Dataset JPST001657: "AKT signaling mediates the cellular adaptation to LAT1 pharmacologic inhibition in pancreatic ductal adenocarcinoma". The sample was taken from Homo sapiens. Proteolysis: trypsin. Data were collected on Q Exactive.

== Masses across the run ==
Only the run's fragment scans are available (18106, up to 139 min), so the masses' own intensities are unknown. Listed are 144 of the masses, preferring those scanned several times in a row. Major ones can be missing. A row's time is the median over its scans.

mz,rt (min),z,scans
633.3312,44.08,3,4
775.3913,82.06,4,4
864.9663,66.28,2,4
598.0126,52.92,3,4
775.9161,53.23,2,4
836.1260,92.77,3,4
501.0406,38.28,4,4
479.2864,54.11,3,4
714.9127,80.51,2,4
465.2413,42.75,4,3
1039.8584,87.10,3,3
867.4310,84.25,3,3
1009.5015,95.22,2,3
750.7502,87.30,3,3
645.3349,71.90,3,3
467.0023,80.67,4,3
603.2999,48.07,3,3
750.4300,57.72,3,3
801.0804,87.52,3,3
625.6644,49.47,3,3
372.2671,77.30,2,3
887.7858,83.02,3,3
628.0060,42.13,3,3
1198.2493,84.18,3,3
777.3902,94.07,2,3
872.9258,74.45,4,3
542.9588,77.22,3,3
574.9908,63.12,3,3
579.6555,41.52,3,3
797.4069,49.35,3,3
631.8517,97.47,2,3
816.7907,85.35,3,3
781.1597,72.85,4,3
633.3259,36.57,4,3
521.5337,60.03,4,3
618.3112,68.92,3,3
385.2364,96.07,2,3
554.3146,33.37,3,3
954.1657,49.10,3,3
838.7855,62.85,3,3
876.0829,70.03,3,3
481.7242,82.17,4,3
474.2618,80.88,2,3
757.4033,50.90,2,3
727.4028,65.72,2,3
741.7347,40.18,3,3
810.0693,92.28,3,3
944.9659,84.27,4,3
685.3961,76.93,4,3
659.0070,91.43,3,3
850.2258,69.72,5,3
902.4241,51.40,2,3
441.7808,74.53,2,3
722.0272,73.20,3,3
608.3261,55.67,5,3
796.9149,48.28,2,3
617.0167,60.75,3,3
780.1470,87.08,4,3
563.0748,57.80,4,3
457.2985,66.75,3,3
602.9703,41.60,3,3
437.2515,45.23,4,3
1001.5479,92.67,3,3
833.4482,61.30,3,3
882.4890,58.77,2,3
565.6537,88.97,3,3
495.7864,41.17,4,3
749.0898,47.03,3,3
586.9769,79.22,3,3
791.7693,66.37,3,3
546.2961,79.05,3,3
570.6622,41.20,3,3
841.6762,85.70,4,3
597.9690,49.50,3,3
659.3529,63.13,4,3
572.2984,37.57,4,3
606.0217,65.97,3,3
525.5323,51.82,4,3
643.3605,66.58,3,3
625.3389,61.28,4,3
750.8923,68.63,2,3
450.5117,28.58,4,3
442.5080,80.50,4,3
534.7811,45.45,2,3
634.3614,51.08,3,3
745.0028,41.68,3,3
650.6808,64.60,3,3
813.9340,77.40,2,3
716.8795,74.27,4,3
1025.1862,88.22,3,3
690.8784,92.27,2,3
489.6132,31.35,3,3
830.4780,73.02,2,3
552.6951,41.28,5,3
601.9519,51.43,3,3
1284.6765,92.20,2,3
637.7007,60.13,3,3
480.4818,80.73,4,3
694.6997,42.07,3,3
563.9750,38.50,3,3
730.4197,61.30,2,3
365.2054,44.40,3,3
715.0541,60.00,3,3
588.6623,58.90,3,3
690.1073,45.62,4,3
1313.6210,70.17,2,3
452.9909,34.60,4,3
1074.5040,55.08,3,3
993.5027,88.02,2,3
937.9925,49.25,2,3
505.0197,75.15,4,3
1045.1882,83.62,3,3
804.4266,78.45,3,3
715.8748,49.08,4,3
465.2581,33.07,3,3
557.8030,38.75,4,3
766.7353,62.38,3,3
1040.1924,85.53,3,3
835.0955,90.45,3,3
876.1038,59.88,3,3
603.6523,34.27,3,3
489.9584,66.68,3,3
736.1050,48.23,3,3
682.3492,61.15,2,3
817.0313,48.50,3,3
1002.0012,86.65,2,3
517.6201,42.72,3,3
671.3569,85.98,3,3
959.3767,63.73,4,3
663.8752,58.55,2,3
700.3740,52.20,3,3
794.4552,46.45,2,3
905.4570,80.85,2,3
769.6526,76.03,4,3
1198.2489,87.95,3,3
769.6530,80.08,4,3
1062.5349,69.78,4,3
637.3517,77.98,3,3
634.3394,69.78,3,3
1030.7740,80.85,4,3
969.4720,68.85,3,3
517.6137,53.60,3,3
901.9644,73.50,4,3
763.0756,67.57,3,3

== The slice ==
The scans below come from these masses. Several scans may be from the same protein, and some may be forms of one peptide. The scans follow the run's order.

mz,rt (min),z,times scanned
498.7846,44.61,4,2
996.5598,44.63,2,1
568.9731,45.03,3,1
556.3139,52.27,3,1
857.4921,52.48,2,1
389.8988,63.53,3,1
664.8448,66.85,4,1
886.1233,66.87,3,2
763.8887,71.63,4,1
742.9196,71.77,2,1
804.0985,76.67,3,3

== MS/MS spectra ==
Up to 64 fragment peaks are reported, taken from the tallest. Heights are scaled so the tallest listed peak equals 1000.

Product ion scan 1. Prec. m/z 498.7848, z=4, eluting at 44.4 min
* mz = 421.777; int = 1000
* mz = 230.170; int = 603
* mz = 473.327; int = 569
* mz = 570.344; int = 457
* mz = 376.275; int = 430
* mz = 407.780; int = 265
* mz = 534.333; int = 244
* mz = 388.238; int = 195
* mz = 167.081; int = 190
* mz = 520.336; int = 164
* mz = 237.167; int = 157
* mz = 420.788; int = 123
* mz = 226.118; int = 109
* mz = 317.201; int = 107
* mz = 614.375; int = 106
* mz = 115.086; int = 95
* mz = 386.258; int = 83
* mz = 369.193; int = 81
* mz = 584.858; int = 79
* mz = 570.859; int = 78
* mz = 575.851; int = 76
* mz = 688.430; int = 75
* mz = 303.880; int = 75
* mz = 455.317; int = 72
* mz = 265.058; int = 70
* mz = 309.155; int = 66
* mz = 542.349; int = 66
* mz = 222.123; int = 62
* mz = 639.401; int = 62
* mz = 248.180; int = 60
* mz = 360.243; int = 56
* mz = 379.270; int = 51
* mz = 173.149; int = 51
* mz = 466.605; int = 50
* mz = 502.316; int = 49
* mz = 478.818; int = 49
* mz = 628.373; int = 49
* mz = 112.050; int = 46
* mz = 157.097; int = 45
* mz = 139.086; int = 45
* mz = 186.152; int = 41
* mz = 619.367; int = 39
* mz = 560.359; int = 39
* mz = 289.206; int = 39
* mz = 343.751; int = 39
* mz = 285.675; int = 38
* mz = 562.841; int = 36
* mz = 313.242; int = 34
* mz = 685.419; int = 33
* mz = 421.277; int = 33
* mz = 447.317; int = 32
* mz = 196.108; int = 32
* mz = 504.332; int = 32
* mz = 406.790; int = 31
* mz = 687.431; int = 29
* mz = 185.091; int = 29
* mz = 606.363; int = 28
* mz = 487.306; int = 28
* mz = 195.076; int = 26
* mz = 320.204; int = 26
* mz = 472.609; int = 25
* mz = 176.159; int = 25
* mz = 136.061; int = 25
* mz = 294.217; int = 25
First choice: [+229.1629]-SAPK[+229.1629]PQTSPS[+79.9663]PK[+229.1629], 95%
Source protein: Adenylyl cyclase-associated protein 1 (CAP1, Q01518)
Identified fragments:
157.097: int SP-CO
167.081: int SP-H2O
185.091: int SP
226.118: int PQ
230.170: intact tag
237.167: y(2) 2+
265.058: int PS[+79.9663]
289.206: a(1)
317.201: b(1)
320.204: y(4)-H3PO4 2+
360.243: a(2)
369.193: y(4) 2+
376.275: y(1)
388.238: b(2)
421.777: b(4) 2+
455.317: y(2)-H2O
473.327: y(2)
534.333: b(6) 2+
542.349: y(3)-H3PO4
575.851: b(7)-H2O 2+
584.858: b(7) 2+
619.367: b(8)-H2O 2+
628.373: b(8) 2+
639.401: y(4)-H3PO4

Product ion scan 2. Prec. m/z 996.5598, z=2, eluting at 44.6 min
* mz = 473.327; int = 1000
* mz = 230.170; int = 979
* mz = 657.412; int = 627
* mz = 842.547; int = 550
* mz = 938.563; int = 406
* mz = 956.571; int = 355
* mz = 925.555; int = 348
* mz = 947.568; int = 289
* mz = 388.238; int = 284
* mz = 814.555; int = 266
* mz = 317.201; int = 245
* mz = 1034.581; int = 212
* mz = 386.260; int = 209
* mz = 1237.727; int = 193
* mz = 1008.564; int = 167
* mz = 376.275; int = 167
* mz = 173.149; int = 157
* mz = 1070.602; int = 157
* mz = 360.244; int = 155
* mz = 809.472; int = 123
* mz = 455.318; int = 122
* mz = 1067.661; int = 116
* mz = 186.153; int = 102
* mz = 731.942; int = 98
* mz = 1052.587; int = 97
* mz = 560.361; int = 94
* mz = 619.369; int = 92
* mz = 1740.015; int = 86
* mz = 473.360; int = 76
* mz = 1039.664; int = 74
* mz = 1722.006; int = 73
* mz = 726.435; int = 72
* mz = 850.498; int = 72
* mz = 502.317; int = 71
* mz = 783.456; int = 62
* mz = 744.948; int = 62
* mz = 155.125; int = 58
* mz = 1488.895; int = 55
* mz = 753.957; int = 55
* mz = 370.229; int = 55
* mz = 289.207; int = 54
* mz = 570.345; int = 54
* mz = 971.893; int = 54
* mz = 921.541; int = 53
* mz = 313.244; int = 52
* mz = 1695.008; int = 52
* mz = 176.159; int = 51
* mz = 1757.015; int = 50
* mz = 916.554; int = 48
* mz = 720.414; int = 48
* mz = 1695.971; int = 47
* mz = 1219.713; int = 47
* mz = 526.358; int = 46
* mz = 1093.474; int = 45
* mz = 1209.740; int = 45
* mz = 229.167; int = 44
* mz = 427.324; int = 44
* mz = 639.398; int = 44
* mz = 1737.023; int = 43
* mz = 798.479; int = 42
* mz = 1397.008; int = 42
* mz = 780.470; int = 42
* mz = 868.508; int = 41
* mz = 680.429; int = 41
Same neutral mass as scan 1, in a different charge state and at about the same time. A modification may sit on another residue here, which would move the fragments between the two sites. Shared peaks include scan 1's b(1), b(2), y(1) and y(2).
First choice: [+229.1629]-SAPK[+229.1629]PQTS[+79.9663]PSPK[+229.1629], 98%
Source protein: Adenylyl cyclase-associated protein 1 (CAP1, Q01518)
Identified fragments:
230.170: intact tag
289.207: a(1)
317.201: b(1)
360.244: a(2)
370.229: b(2)-H2O
376.275: y(1)
388.238: b(2)
455.318: y(2)-H2O
473.327: y(2)
560.361: y(3)
619.369: b(8)-H3PO4 2+
639.398: y(4)-H2O
657.412: y(4)
680.429: int PK[+229.1629]PQ
726.435: y(5)-H3PO4
753.957: y(10)-H3PO4 2+
814.555: a(4)
842.547: b(4)
947.568: precursor-H3PO4 2+
1039.664: a(6)
1052.587: y(8)-H3PO4
1067.661: b(6)
1237.727: b(8)-H3PO4

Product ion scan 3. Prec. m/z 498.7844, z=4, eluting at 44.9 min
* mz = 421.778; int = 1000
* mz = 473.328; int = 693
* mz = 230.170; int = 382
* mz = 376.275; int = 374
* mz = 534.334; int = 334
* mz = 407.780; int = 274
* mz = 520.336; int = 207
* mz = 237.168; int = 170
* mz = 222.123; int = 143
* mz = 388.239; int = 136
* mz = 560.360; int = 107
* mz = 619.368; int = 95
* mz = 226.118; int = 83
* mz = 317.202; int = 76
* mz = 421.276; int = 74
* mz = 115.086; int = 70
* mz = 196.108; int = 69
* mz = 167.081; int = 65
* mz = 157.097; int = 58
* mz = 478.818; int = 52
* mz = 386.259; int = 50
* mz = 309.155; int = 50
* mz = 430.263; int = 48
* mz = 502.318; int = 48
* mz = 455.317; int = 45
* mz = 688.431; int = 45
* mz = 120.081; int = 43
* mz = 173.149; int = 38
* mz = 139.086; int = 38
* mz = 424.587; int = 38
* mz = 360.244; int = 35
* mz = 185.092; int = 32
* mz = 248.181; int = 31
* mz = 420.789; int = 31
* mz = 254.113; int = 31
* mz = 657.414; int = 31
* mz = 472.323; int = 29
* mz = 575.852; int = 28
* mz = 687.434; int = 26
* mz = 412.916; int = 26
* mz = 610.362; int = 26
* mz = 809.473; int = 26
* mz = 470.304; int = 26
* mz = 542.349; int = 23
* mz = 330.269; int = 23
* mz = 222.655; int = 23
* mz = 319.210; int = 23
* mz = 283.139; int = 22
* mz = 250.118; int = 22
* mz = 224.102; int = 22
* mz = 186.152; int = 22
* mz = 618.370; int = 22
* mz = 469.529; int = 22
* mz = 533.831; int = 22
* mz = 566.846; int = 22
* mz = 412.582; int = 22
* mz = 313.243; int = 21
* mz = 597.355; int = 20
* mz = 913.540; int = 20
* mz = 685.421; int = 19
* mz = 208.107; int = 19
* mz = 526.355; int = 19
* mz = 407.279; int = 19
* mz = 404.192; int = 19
Same precursor as scan 1. A modification may sit on another residue here, which would move the fragments between the two sites. Recurring here: scan 1's b(1), b(2), b(4) 2+, b(6) 2+, y(1), y(2) and y(2) 2+.
First choice: [+229.1629]-SAPK[+229.1629]PQT[+79.9663]SPSPK[+229.1629], 55%; [+229.1629]-SAPK[+229.1629]PQTS[+79.9663]PSPK[+229.1629], 40%
Same sequence; the site is what is uncertain.
Source protein: Adenylyl cyclase-associated protein 1 (CAP1, Q01518)
Identified fragments, assuming the first:
157.097: int SP-CO
167.081: int SP-H2O
185.092: int SP
226.118: int PQ
230.170: intact tag
237.168: y(2) 2+
317.202: b(1)
360.244: a(2)
376.275: y(1)
388.239: b(2)
421.778: b(4) 2+
455.317: y(2)-H2O
470.304: b(5) 2+
473.328: y(2)
526.355: int APK[+229.1629]
534.334: b(6) 2+
542.349: y(3)-H2O
560.360: y(3)
575.852: b(7)-H3PO4 2+
619.368: b(8)-H3PO4 2+
657.414: y(4)

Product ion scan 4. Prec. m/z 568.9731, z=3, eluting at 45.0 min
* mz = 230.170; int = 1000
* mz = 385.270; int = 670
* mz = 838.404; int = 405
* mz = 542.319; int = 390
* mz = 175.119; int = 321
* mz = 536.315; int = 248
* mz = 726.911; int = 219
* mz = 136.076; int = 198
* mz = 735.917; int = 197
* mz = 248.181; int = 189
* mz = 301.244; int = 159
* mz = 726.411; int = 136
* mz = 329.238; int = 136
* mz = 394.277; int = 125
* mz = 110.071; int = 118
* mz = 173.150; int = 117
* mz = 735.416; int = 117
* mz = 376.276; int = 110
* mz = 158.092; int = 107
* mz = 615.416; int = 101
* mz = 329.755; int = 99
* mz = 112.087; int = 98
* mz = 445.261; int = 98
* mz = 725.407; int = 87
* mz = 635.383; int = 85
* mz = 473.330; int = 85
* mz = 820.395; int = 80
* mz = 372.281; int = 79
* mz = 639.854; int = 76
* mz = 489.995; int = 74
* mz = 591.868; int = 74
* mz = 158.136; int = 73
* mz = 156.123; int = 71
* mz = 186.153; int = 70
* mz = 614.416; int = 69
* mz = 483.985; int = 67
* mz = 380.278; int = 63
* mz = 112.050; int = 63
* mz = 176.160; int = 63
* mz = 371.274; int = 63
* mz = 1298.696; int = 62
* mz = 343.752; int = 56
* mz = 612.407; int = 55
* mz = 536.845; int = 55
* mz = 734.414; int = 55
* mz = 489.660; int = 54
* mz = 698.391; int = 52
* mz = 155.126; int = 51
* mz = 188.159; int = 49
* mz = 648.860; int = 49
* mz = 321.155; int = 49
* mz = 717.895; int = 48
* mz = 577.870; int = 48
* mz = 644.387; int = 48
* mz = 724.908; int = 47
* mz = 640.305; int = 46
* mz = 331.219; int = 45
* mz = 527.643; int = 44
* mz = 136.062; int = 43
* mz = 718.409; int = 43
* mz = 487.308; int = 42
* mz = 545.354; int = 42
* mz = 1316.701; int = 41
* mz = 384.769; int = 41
First choice: [+229.1629]-VK[+229.1629]T[+79.9663]PTSQSYR, 98%
Source protein: Zinc finger protein 281 (ZNF281, Q9Y2X9)
Identified fragments:
112.087: R-NH3 immonium
136.076: Y immonium
158.092: y(1)-NH3
175.119: y(1)
230.170: intact tag
301.244: a(1)
321.155: y(2)-NH3
329.238: b(1)
343.752: b(2) 2+
385.270: b(3)-H3PO4 2+
536.315: precursor-H3PO4 3+
591.868: b(7)-H3PO4 2+
635.383: b(8)-H3PO4 2+
639.854: y(9)-H3PO4 2+
640.305: y(5)
820.395: y(7)-H2O
838.404: y(7)

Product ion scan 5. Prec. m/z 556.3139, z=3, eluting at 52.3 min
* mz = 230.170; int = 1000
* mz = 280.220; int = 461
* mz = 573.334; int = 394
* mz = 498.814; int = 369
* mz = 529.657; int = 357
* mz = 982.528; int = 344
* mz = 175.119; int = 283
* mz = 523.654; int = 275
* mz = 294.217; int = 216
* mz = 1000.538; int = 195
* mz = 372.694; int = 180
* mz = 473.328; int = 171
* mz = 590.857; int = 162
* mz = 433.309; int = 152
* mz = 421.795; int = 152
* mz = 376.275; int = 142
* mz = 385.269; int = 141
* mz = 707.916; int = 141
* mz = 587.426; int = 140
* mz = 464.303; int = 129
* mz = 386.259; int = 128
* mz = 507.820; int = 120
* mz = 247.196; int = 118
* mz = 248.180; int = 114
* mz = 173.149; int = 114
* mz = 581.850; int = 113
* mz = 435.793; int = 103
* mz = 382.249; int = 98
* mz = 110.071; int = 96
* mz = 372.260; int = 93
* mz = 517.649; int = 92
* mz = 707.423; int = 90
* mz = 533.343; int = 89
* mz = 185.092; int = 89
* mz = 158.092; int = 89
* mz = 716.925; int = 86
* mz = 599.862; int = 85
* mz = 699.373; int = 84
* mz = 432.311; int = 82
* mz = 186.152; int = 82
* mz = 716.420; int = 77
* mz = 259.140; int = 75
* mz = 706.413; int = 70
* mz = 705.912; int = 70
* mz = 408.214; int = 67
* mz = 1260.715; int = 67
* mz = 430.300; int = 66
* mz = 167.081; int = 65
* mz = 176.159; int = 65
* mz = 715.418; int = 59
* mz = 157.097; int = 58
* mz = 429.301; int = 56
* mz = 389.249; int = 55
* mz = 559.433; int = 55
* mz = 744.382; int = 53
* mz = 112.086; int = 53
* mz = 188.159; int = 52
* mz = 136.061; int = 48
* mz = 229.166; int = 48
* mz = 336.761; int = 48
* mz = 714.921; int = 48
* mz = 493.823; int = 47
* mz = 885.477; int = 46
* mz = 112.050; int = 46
First choice: [+229.1629]-K[+229.1629]PSVGS[+79.9663]PSLTR, 99%
Source protein: Tubby-related protein 4 (TULP4, Q9NRJ4)
Identified fragments:
112.086: R-NH3 immonium
158.092: y(1)-NH3
175.119: y(1)
230.170: intact tag
259.140: y(2)-NH3
294.217: b(1) 2+
386.259: b(3) 2+
389.249: y(3)
435.793: b(4) 2+
464.303: b(5) 2+
498.814: b(6)-H3PO4 2+
523.654: precursor-H3PO4 3+
559.433: a(1)
573.334: y(5)
587.426: b(1)
590.857: b(8)-H3PO4 2+
699.373: y(7)-H3PO4
885.477: y(9)-H3PO4
982.528: y(10)-H3PO4

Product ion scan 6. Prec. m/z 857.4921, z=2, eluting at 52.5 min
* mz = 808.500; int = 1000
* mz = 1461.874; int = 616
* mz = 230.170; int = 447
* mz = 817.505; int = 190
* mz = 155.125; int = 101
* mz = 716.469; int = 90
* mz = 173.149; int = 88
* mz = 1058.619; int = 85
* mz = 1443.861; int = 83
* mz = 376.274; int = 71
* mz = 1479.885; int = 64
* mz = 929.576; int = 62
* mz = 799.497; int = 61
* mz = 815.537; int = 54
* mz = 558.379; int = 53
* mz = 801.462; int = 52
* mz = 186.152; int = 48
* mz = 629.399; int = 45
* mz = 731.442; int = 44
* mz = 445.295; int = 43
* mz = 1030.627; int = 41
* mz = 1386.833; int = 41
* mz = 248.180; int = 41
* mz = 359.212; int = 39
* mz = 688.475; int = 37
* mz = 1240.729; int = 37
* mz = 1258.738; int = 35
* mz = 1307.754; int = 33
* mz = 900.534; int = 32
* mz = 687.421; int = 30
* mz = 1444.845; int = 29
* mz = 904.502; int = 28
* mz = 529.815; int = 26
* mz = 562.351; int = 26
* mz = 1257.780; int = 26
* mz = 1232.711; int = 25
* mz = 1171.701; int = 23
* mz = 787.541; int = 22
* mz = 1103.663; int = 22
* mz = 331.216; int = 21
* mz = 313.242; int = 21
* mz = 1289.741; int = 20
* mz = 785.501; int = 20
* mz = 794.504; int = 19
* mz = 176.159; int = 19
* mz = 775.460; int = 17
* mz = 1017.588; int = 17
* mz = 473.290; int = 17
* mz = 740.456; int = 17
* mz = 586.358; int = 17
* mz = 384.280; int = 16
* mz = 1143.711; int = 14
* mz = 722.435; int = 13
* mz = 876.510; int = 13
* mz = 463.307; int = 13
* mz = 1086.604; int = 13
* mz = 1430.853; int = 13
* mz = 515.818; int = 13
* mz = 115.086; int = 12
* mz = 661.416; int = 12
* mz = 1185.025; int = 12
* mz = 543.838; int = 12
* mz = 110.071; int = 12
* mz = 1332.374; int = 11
First choice: [+229.1629]-EK[+229.1629]VNELS[+79.9663]K[+229.1629], 99%
Source protein: Alpha-S1-casein (CSN1S1, P02662, Bos taurus), a common contaminant
Identified fragments:
230.170: intact tag
331.216: a(1)
359.212: b(1)
376.274: y(1)
445.295: y(2)-H3PO4
529.815: b(5) 2+
558.379: y(3)-H3PO4
586.358: b(6) 2+
629.399: y(7)-H3PO4 2+
687.421: y(4)-H3PO4
688.475: a(2)
716.469: b(2)
787.541: a(3)
801.462: y(5)-H3PO4
808.500: precursor-H3PO4 2+
815.537: b(3)
900.534: y(6)-H3PO4
929.576: b(4)
1030.627: a(5)
1058.619: b(5)
1143.711: a(6)
1171.701: b(6)
1240.729: b(7)-H3PO4
1257.780: y(7)-H3PO4

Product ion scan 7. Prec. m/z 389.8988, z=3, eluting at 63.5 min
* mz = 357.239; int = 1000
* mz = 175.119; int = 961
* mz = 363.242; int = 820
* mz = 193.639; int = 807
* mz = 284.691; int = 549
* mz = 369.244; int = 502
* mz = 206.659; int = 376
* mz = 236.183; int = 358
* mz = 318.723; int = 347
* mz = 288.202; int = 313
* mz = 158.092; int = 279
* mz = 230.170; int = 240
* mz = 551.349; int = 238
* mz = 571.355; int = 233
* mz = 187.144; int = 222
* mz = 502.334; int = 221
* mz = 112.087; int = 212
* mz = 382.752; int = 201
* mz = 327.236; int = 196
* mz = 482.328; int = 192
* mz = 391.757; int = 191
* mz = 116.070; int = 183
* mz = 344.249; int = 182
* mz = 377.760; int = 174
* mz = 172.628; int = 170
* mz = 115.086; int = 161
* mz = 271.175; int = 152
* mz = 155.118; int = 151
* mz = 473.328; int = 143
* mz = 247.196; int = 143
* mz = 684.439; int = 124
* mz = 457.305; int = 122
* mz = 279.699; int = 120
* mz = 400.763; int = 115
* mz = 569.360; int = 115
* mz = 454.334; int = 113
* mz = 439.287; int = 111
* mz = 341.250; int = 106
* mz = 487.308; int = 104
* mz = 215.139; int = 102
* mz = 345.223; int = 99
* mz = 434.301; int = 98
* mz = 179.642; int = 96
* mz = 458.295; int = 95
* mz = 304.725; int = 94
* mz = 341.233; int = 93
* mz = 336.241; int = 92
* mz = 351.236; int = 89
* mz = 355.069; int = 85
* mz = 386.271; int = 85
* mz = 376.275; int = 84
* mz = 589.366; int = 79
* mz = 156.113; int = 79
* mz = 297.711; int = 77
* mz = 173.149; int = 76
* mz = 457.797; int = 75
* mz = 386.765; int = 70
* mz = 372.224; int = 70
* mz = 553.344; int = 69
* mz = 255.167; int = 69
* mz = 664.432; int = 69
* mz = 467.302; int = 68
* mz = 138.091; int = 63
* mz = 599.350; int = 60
First choice: [+229.1629]-RLS[+79.9663]LTLR, 95%
Source protein: Cyclin-dependent kinase 17 (CDK17, Q00537)
Identified fragments:
112.087: R-NH3 immonium
158.092: y(1)-NH3
175.119: y(1)
187.144: int LT-CO
193.639: b(1) 2+
215.139: int LT
230.170: intact tag
271.175: y(2)-NH3
284.691: b(3)-H3PO4 2+
288.202: y(2)
341.233: b(4)-H3PO4 2+
357.239: precursor-H3PO4 3+
372.224: y(3)-NH3
386.271: b(1)
391.757: b(5)-H3PO4 2+
482.328: b(2)-NH3
502.334: y(4)
571.355: y(5)-H3PO4
684.439: y(6)-H3PO4

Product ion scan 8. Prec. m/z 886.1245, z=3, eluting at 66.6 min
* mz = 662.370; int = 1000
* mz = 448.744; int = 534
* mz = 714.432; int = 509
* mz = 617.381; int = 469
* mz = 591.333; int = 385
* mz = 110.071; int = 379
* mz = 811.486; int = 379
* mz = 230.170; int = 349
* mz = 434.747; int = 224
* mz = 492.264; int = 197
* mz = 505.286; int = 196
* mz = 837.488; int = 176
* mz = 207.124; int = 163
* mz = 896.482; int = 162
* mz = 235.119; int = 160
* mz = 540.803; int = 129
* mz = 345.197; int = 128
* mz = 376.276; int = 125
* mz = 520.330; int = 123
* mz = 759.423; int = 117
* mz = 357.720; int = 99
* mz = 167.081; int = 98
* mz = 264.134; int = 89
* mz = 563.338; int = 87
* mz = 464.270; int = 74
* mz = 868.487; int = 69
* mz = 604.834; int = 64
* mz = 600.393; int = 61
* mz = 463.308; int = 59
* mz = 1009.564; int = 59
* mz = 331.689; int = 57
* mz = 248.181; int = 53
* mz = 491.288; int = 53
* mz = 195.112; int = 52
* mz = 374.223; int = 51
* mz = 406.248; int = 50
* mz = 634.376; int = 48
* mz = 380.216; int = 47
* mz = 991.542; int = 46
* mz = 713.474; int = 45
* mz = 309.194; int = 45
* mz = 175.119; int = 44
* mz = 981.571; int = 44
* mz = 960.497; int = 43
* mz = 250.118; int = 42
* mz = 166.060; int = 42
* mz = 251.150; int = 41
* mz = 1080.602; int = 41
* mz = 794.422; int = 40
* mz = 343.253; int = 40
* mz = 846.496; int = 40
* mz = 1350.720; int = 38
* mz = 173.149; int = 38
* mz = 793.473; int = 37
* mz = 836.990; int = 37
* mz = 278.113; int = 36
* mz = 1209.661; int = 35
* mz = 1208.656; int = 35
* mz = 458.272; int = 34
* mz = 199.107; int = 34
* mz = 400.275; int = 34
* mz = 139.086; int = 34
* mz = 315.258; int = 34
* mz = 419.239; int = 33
First choice: [+229.1629]-DFVAPHLAQPTGSQS[+79.9663]PPPGSK[+229.1629], 90%; [+229.1629]-DFVAPHLAQPTGS[+79.9663]QSPPPGSK[+229.1629], 5%
Same sequence; the site is what is uncertain.
Source protein: FAST kinase domain-containing protein 4 (TBRG4, Q969Z0)
Identified fragments, assuming the first:
110.071: H immonium
195.112: int PP
199.107: int PT
207.124: int PH-CO
230.170: intact tag
235.119: int PH
251.150: int HL
309.194: y(4) 2+
345.197: b(1)
357.720: y(5) 2+
376.276: y(1)
406.248: y(6) 2+
419.239: int APHL
448.744: b(6) 2+
463.308: y(2)
464.270: a(2)
492.264: b(2)
505.286: b(7) 2+
520.330: y(3)
540.803: b(8) 2+
563.338: a(3)
591.333: b(3)
604.834: b(9) 2+
617.381: y(4)
634.376: a(4)
662.370: b(4)
714.432: y(5)
759.423: b(5)
793.473: y(6)-H2O
811.486: y(6)
868.487: a(6)
896.482: b(6)
981.571: a(7)
1009.564: b(7)
1080.602: b(8)
1208.656: b(9)
1209.661: b(9) isotope
1350.720: y(12)-H3PO4

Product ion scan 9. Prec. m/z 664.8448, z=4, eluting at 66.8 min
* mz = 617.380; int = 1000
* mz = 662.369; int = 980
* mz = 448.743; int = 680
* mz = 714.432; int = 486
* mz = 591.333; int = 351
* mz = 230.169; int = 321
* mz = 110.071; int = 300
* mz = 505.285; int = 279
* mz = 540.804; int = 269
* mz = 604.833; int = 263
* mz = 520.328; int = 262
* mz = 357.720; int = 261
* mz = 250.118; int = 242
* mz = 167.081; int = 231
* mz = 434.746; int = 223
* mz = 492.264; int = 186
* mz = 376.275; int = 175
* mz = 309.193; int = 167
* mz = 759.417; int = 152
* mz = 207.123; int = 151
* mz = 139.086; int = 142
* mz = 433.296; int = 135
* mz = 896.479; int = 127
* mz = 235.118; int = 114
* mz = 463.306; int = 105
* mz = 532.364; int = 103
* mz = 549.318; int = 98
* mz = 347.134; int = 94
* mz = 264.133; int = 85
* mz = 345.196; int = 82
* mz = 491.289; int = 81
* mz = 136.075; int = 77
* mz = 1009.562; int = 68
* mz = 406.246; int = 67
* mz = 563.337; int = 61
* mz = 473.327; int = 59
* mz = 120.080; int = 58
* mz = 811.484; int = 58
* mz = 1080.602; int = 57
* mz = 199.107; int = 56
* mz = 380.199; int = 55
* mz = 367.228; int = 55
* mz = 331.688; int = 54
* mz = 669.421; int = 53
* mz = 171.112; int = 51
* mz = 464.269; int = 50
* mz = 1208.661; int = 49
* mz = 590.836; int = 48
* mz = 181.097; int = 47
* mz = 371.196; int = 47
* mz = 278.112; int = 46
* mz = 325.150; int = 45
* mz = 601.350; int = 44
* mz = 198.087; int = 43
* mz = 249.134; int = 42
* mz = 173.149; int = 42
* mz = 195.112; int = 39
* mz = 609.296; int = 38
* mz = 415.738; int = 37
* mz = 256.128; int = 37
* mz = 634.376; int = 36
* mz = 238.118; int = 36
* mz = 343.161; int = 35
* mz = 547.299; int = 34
Same neutral mass as scan 8, at another charge and at about the same time. Shared peaks include scan 8's y(2), y(3), y(4), y(4) 2+, y(5), y(5) 2+, y(6) and y(6) 2+.
First choice: [+229.1629]-DFVAPHLAQPTGSQS[+79.9663]PPPGSK[+229.1629], 70%; [+229.1629]-DFVAPHLAQPTGS[+79.9663]QSPPPGSK[+229.1629], 15%; [+229.1629]-DFVAPHLAQPT[+79.9663]GSQSPPPGSK[+229.1629], 10%
Same sequence; the site is what is uncertain.
Source protein: FAST kinase domain-containing protein 4 (TBRG4, Q969Z0)
Identified fragments, assuming the first:
110.071: H immonium
120.080: F immonium
171.112: int VA
181.097: int PT-H2O
195.112: int PP
199.107: int PT
207.123: int PH-CO
230.169: intact tag
235.118: int PH
238.118: int PTG-H2O
256.128: int PTG
309.193: y(4) 2+
343.161: int PTGS
345.196: b(1)
357.720: y(5) 2+
376.275: y(1)
406.246: y(6) 2+
448.743: b(6) 2+
463.306: y(2)
464.269: a(2)
492.264: b(2)
505.285: b(7) 2+
520.328: y(3)
540.804: b(8) 2+
547.299: int PHLAQ
563.337: a(3)
591.333: b(3)
604.833: b(9) 2+
617.380: y(4)
634.376: a(4)
662.369: b(4)
714.432: y(5)
759.417: b(5)
811.484: y(6)
896.479: b(6)
1009.562: b(7)
1080.602: b(8)
1208.661: b(9)

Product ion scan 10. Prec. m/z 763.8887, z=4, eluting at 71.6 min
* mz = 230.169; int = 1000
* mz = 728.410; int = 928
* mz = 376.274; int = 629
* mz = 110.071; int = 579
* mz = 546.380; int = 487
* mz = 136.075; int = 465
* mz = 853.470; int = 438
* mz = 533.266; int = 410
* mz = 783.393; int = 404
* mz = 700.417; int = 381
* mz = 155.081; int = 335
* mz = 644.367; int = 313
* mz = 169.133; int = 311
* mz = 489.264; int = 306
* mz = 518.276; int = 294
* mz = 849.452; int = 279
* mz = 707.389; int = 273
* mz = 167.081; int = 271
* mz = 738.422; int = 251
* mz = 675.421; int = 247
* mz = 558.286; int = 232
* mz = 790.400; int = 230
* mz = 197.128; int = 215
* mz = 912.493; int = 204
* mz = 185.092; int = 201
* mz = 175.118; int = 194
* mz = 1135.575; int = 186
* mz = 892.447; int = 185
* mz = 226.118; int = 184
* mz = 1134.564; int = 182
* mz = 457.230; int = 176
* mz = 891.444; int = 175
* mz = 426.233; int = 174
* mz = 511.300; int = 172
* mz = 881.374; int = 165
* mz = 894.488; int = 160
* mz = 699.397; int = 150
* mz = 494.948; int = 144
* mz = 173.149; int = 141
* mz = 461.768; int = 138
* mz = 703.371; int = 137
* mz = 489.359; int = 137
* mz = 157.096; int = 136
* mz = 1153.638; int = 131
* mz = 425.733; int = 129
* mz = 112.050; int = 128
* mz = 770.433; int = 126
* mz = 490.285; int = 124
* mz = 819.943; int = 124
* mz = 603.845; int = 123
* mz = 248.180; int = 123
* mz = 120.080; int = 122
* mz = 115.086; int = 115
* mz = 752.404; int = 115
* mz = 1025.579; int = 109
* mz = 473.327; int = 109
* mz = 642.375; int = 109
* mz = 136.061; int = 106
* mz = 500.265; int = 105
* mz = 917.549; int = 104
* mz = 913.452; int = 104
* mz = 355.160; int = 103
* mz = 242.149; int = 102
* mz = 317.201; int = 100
First choice: [+229.1629]-AVQGGGAT[+79.9663]PVVGAVQGPVPGMPPM[+15.9949]TQAPR, 90%
Source protein: U1 small nuclear ribonucleoprotein A (SNRPA, P09012)
Identified fragments:
175.118: y(1)
230.169: intact tag
457.230: y(8) 2+
511.300: b(3)-NH3
642.375: b(5)
699.397: b(6)
752.404: y(7)-CH4SO
770.433: b(7)
849.452: y(8)-CH4SO
853.470: b(8)-H3PO4
913.452: y(8)
1134.564: y(11)-CH4SO
1135.575: y(11)-CH4SO isotope

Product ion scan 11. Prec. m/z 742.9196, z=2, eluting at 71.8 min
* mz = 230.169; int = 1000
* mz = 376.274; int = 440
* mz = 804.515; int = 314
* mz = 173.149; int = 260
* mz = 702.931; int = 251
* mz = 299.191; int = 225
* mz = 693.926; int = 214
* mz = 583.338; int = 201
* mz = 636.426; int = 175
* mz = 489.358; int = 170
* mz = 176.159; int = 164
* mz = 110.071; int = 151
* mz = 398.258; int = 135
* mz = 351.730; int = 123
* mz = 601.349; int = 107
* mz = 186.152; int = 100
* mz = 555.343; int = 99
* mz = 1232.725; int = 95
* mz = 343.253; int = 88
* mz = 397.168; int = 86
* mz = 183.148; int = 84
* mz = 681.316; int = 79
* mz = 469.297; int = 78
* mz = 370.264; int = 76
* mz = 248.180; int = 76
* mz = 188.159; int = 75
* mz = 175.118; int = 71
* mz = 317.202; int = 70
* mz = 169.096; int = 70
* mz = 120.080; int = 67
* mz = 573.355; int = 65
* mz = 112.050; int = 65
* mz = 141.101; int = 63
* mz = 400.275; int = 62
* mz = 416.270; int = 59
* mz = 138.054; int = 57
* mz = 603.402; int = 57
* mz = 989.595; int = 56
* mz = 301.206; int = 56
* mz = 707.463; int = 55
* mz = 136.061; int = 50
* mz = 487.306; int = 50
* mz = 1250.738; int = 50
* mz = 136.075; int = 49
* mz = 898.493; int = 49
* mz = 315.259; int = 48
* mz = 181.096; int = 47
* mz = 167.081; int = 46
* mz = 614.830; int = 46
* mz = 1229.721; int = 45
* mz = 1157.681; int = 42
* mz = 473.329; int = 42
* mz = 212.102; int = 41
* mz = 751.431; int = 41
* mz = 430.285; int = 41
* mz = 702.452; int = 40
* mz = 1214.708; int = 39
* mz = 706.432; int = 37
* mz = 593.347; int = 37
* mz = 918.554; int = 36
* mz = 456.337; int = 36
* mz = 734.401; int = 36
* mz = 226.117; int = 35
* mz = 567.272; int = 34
First choice: [+229.1629]-S[+79.9663]VANPAFLK[+229.1629], 99%
Source protein: Nuclear pore complex protein Nup88 (NUP88, Q99567)
Identified fragments:
120.080: F immonium
230.169: intact tag
376.274: y(1)
397.168: b(1)
398.258: b(2)-H3PO4
469.297: b(3)-H3PO4
489.358: y(2)
567.272: b(3)
583.338: b(4)-H3PO4
636.426: y(3)
681.316: b(4)
693.926: precursor-H3PO4 2+
707.463: y(4)
734.401: precursor-NH3 2+
751.431: b(6)-H3PO4
804.515: y(5)
898.493: b(7)-H3PO4
918.554: y(6)
989.595: y(7)

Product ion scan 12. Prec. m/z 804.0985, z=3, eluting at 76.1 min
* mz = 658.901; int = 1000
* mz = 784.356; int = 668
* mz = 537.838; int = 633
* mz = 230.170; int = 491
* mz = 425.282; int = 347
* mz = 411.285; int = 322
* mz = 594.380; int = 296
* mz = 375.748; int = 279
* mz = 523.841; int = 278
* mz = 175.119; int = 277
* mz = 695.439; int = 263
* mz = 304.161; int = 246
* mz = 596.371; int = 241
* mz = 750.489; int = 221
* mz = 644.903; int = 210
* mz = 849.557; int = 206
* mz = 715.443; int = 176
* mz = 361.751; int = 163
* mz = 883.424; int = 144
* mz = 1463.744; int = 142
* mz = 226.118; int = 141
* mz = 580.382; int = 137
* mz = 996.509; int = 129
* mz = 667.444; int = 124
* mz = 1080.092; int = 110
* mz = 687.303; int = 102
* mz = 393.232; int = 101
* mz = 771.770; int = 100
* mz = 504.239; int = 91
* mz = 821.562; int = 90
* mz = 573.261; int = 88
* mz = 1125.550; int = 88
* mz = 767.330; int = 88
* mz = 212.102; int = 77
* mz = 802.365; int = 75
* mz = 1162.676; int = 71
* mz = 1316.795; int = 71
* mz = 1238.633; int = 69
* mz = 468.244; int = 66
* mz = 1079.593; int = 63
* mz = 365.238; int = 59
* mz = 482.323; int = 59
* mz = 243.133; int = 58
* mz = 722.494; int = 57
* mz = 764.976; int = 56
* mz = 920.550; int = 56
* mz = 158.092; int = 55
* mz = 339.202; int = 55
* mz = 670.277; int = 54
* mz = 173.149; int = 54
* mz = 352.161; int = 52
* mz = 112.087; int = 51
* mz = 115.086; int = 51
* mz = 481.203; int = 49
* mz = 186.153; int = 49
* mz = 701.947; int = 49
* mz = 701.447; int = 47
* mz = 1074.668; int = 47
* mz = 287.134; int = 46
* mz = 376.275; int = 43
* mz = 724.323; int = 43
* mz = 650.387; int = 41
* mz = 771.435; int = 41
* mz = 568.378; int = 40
First choice: [+229.1629]-YK[+229.1629]VPQLEIVPNS[+79.9663]AEER, 99%
Source protein: Alpha-S1-casein (CSN1S1, P02662, Bos taurus), a common contaminant
Identified fragments:
112.087: R-NH3 immonium
158.092: y(1)-NH3
175.119: y(1)
212.102: int PN
226.118: int PQ
230.170: intact tag
243.133: int LE
287.134: y(2)-NH3
304.161: y(2)
339.202: int PQL
365.238: a(1)
375.748: b(2) 2+
393.232: b(1)
425.282: b(3) 2+
468.244: int PQLE
504.239: y(4)
537.838: b(5) 2+
573.261: y(5)-H3PO4
594.380: b(6) 2+
650.387: b(7)-NH3 2+
658.901: b(7) 2+
687.303: y(6)-H3PO4
715.443: b(8) 2+
722.494: a(2)
724.323: y(12)-NH3 2+
750.489: b(2)
764.976: b(9) 2+
771.435: precursor-H3PO4 3+
771.770: precursor-H3PO4 3+ isotope
784.356: y(7)-H3PO4
821.562: a(3)
849.557: b(3)
883.424: y(8)-H3PO4
996.509: y(9)-H3PO4
1074.668: b(5)
1125.550: y(10)-H3PO4
1238.633: y(11)-H3PO4
1316.795: b(7)
1463.744: y(13)-H3PO4

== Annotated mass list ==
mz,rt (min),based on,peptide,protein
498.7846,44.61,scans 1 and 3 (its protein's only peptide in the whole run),[+229.1629]-SAPK[+229.1629]PQTSPS[+79.9663]PK[+229.1629],CAP1 (rests on one peptide)
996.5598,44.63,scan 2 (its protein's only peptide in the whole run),[+229.1629]-SAPK[+229.1629]PQTS[+79.9663]PSPK[+229.1629],CAP1 (rests on one peptide)
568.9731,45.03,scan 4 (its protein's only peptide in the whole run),[+229.1629]-VK[+229.1629]T[+79.9663]PTSQSYR,ZNF281 (rests on one peptide)
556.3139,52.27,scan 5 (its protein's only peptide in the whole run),[+229.1629]-K[+229.1629]PSVGS[+79.9663]PSLTR,TULP4 (rests on one peptide)
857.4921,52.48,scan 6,[+229.1629]-EK[+229.1629]VNELS[+79.9663]K[+229.1629],"CSN1S1 of Bos taurus, a contaminant"
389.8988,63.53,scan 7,[+229.1629]-RLS[+79.9663]LTLR,CDK17
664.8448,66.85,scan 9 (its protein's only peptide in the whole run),[+229.1629]-DFVAPHLAQPTGSQS[+79.9663]PPPGSK[+229.1629] (site uncertain),TBRG4 (rests on one peptide)
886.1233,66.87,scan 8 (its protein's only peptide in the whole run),[+229.1629]-DFVAPHLAQPTGSQS[+79.9663]PPPGSK[+229.1629] (site uncertain),TBRG4 (rests on one peptide)
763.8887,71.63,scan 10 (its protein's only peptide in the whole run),[+229.1629]-AVQGGGAT[+79.9663]PVVGAVQGPVPGMPPM[+15.9949]TQAPR,SNRPA (rests on one peptide)
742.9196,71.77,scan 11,[+229.1629]-S[+79.9663]VANPAFLK[+229.1629],NUP88
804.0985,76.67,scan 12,[+229.1629]-YK[+229.1629]VPQLEIVPNS[+79.9663]AEER,"CSN1S1 of Bos taurus, a contaminant"

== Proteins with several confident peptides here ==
- Scans 6 and 12: 2 peptides of Alpha-S1-casein (CSN1S1, P02662, Bos taurus), a common contaminant. These scans cover residues 50-57 and 119-134 of its 214 residues.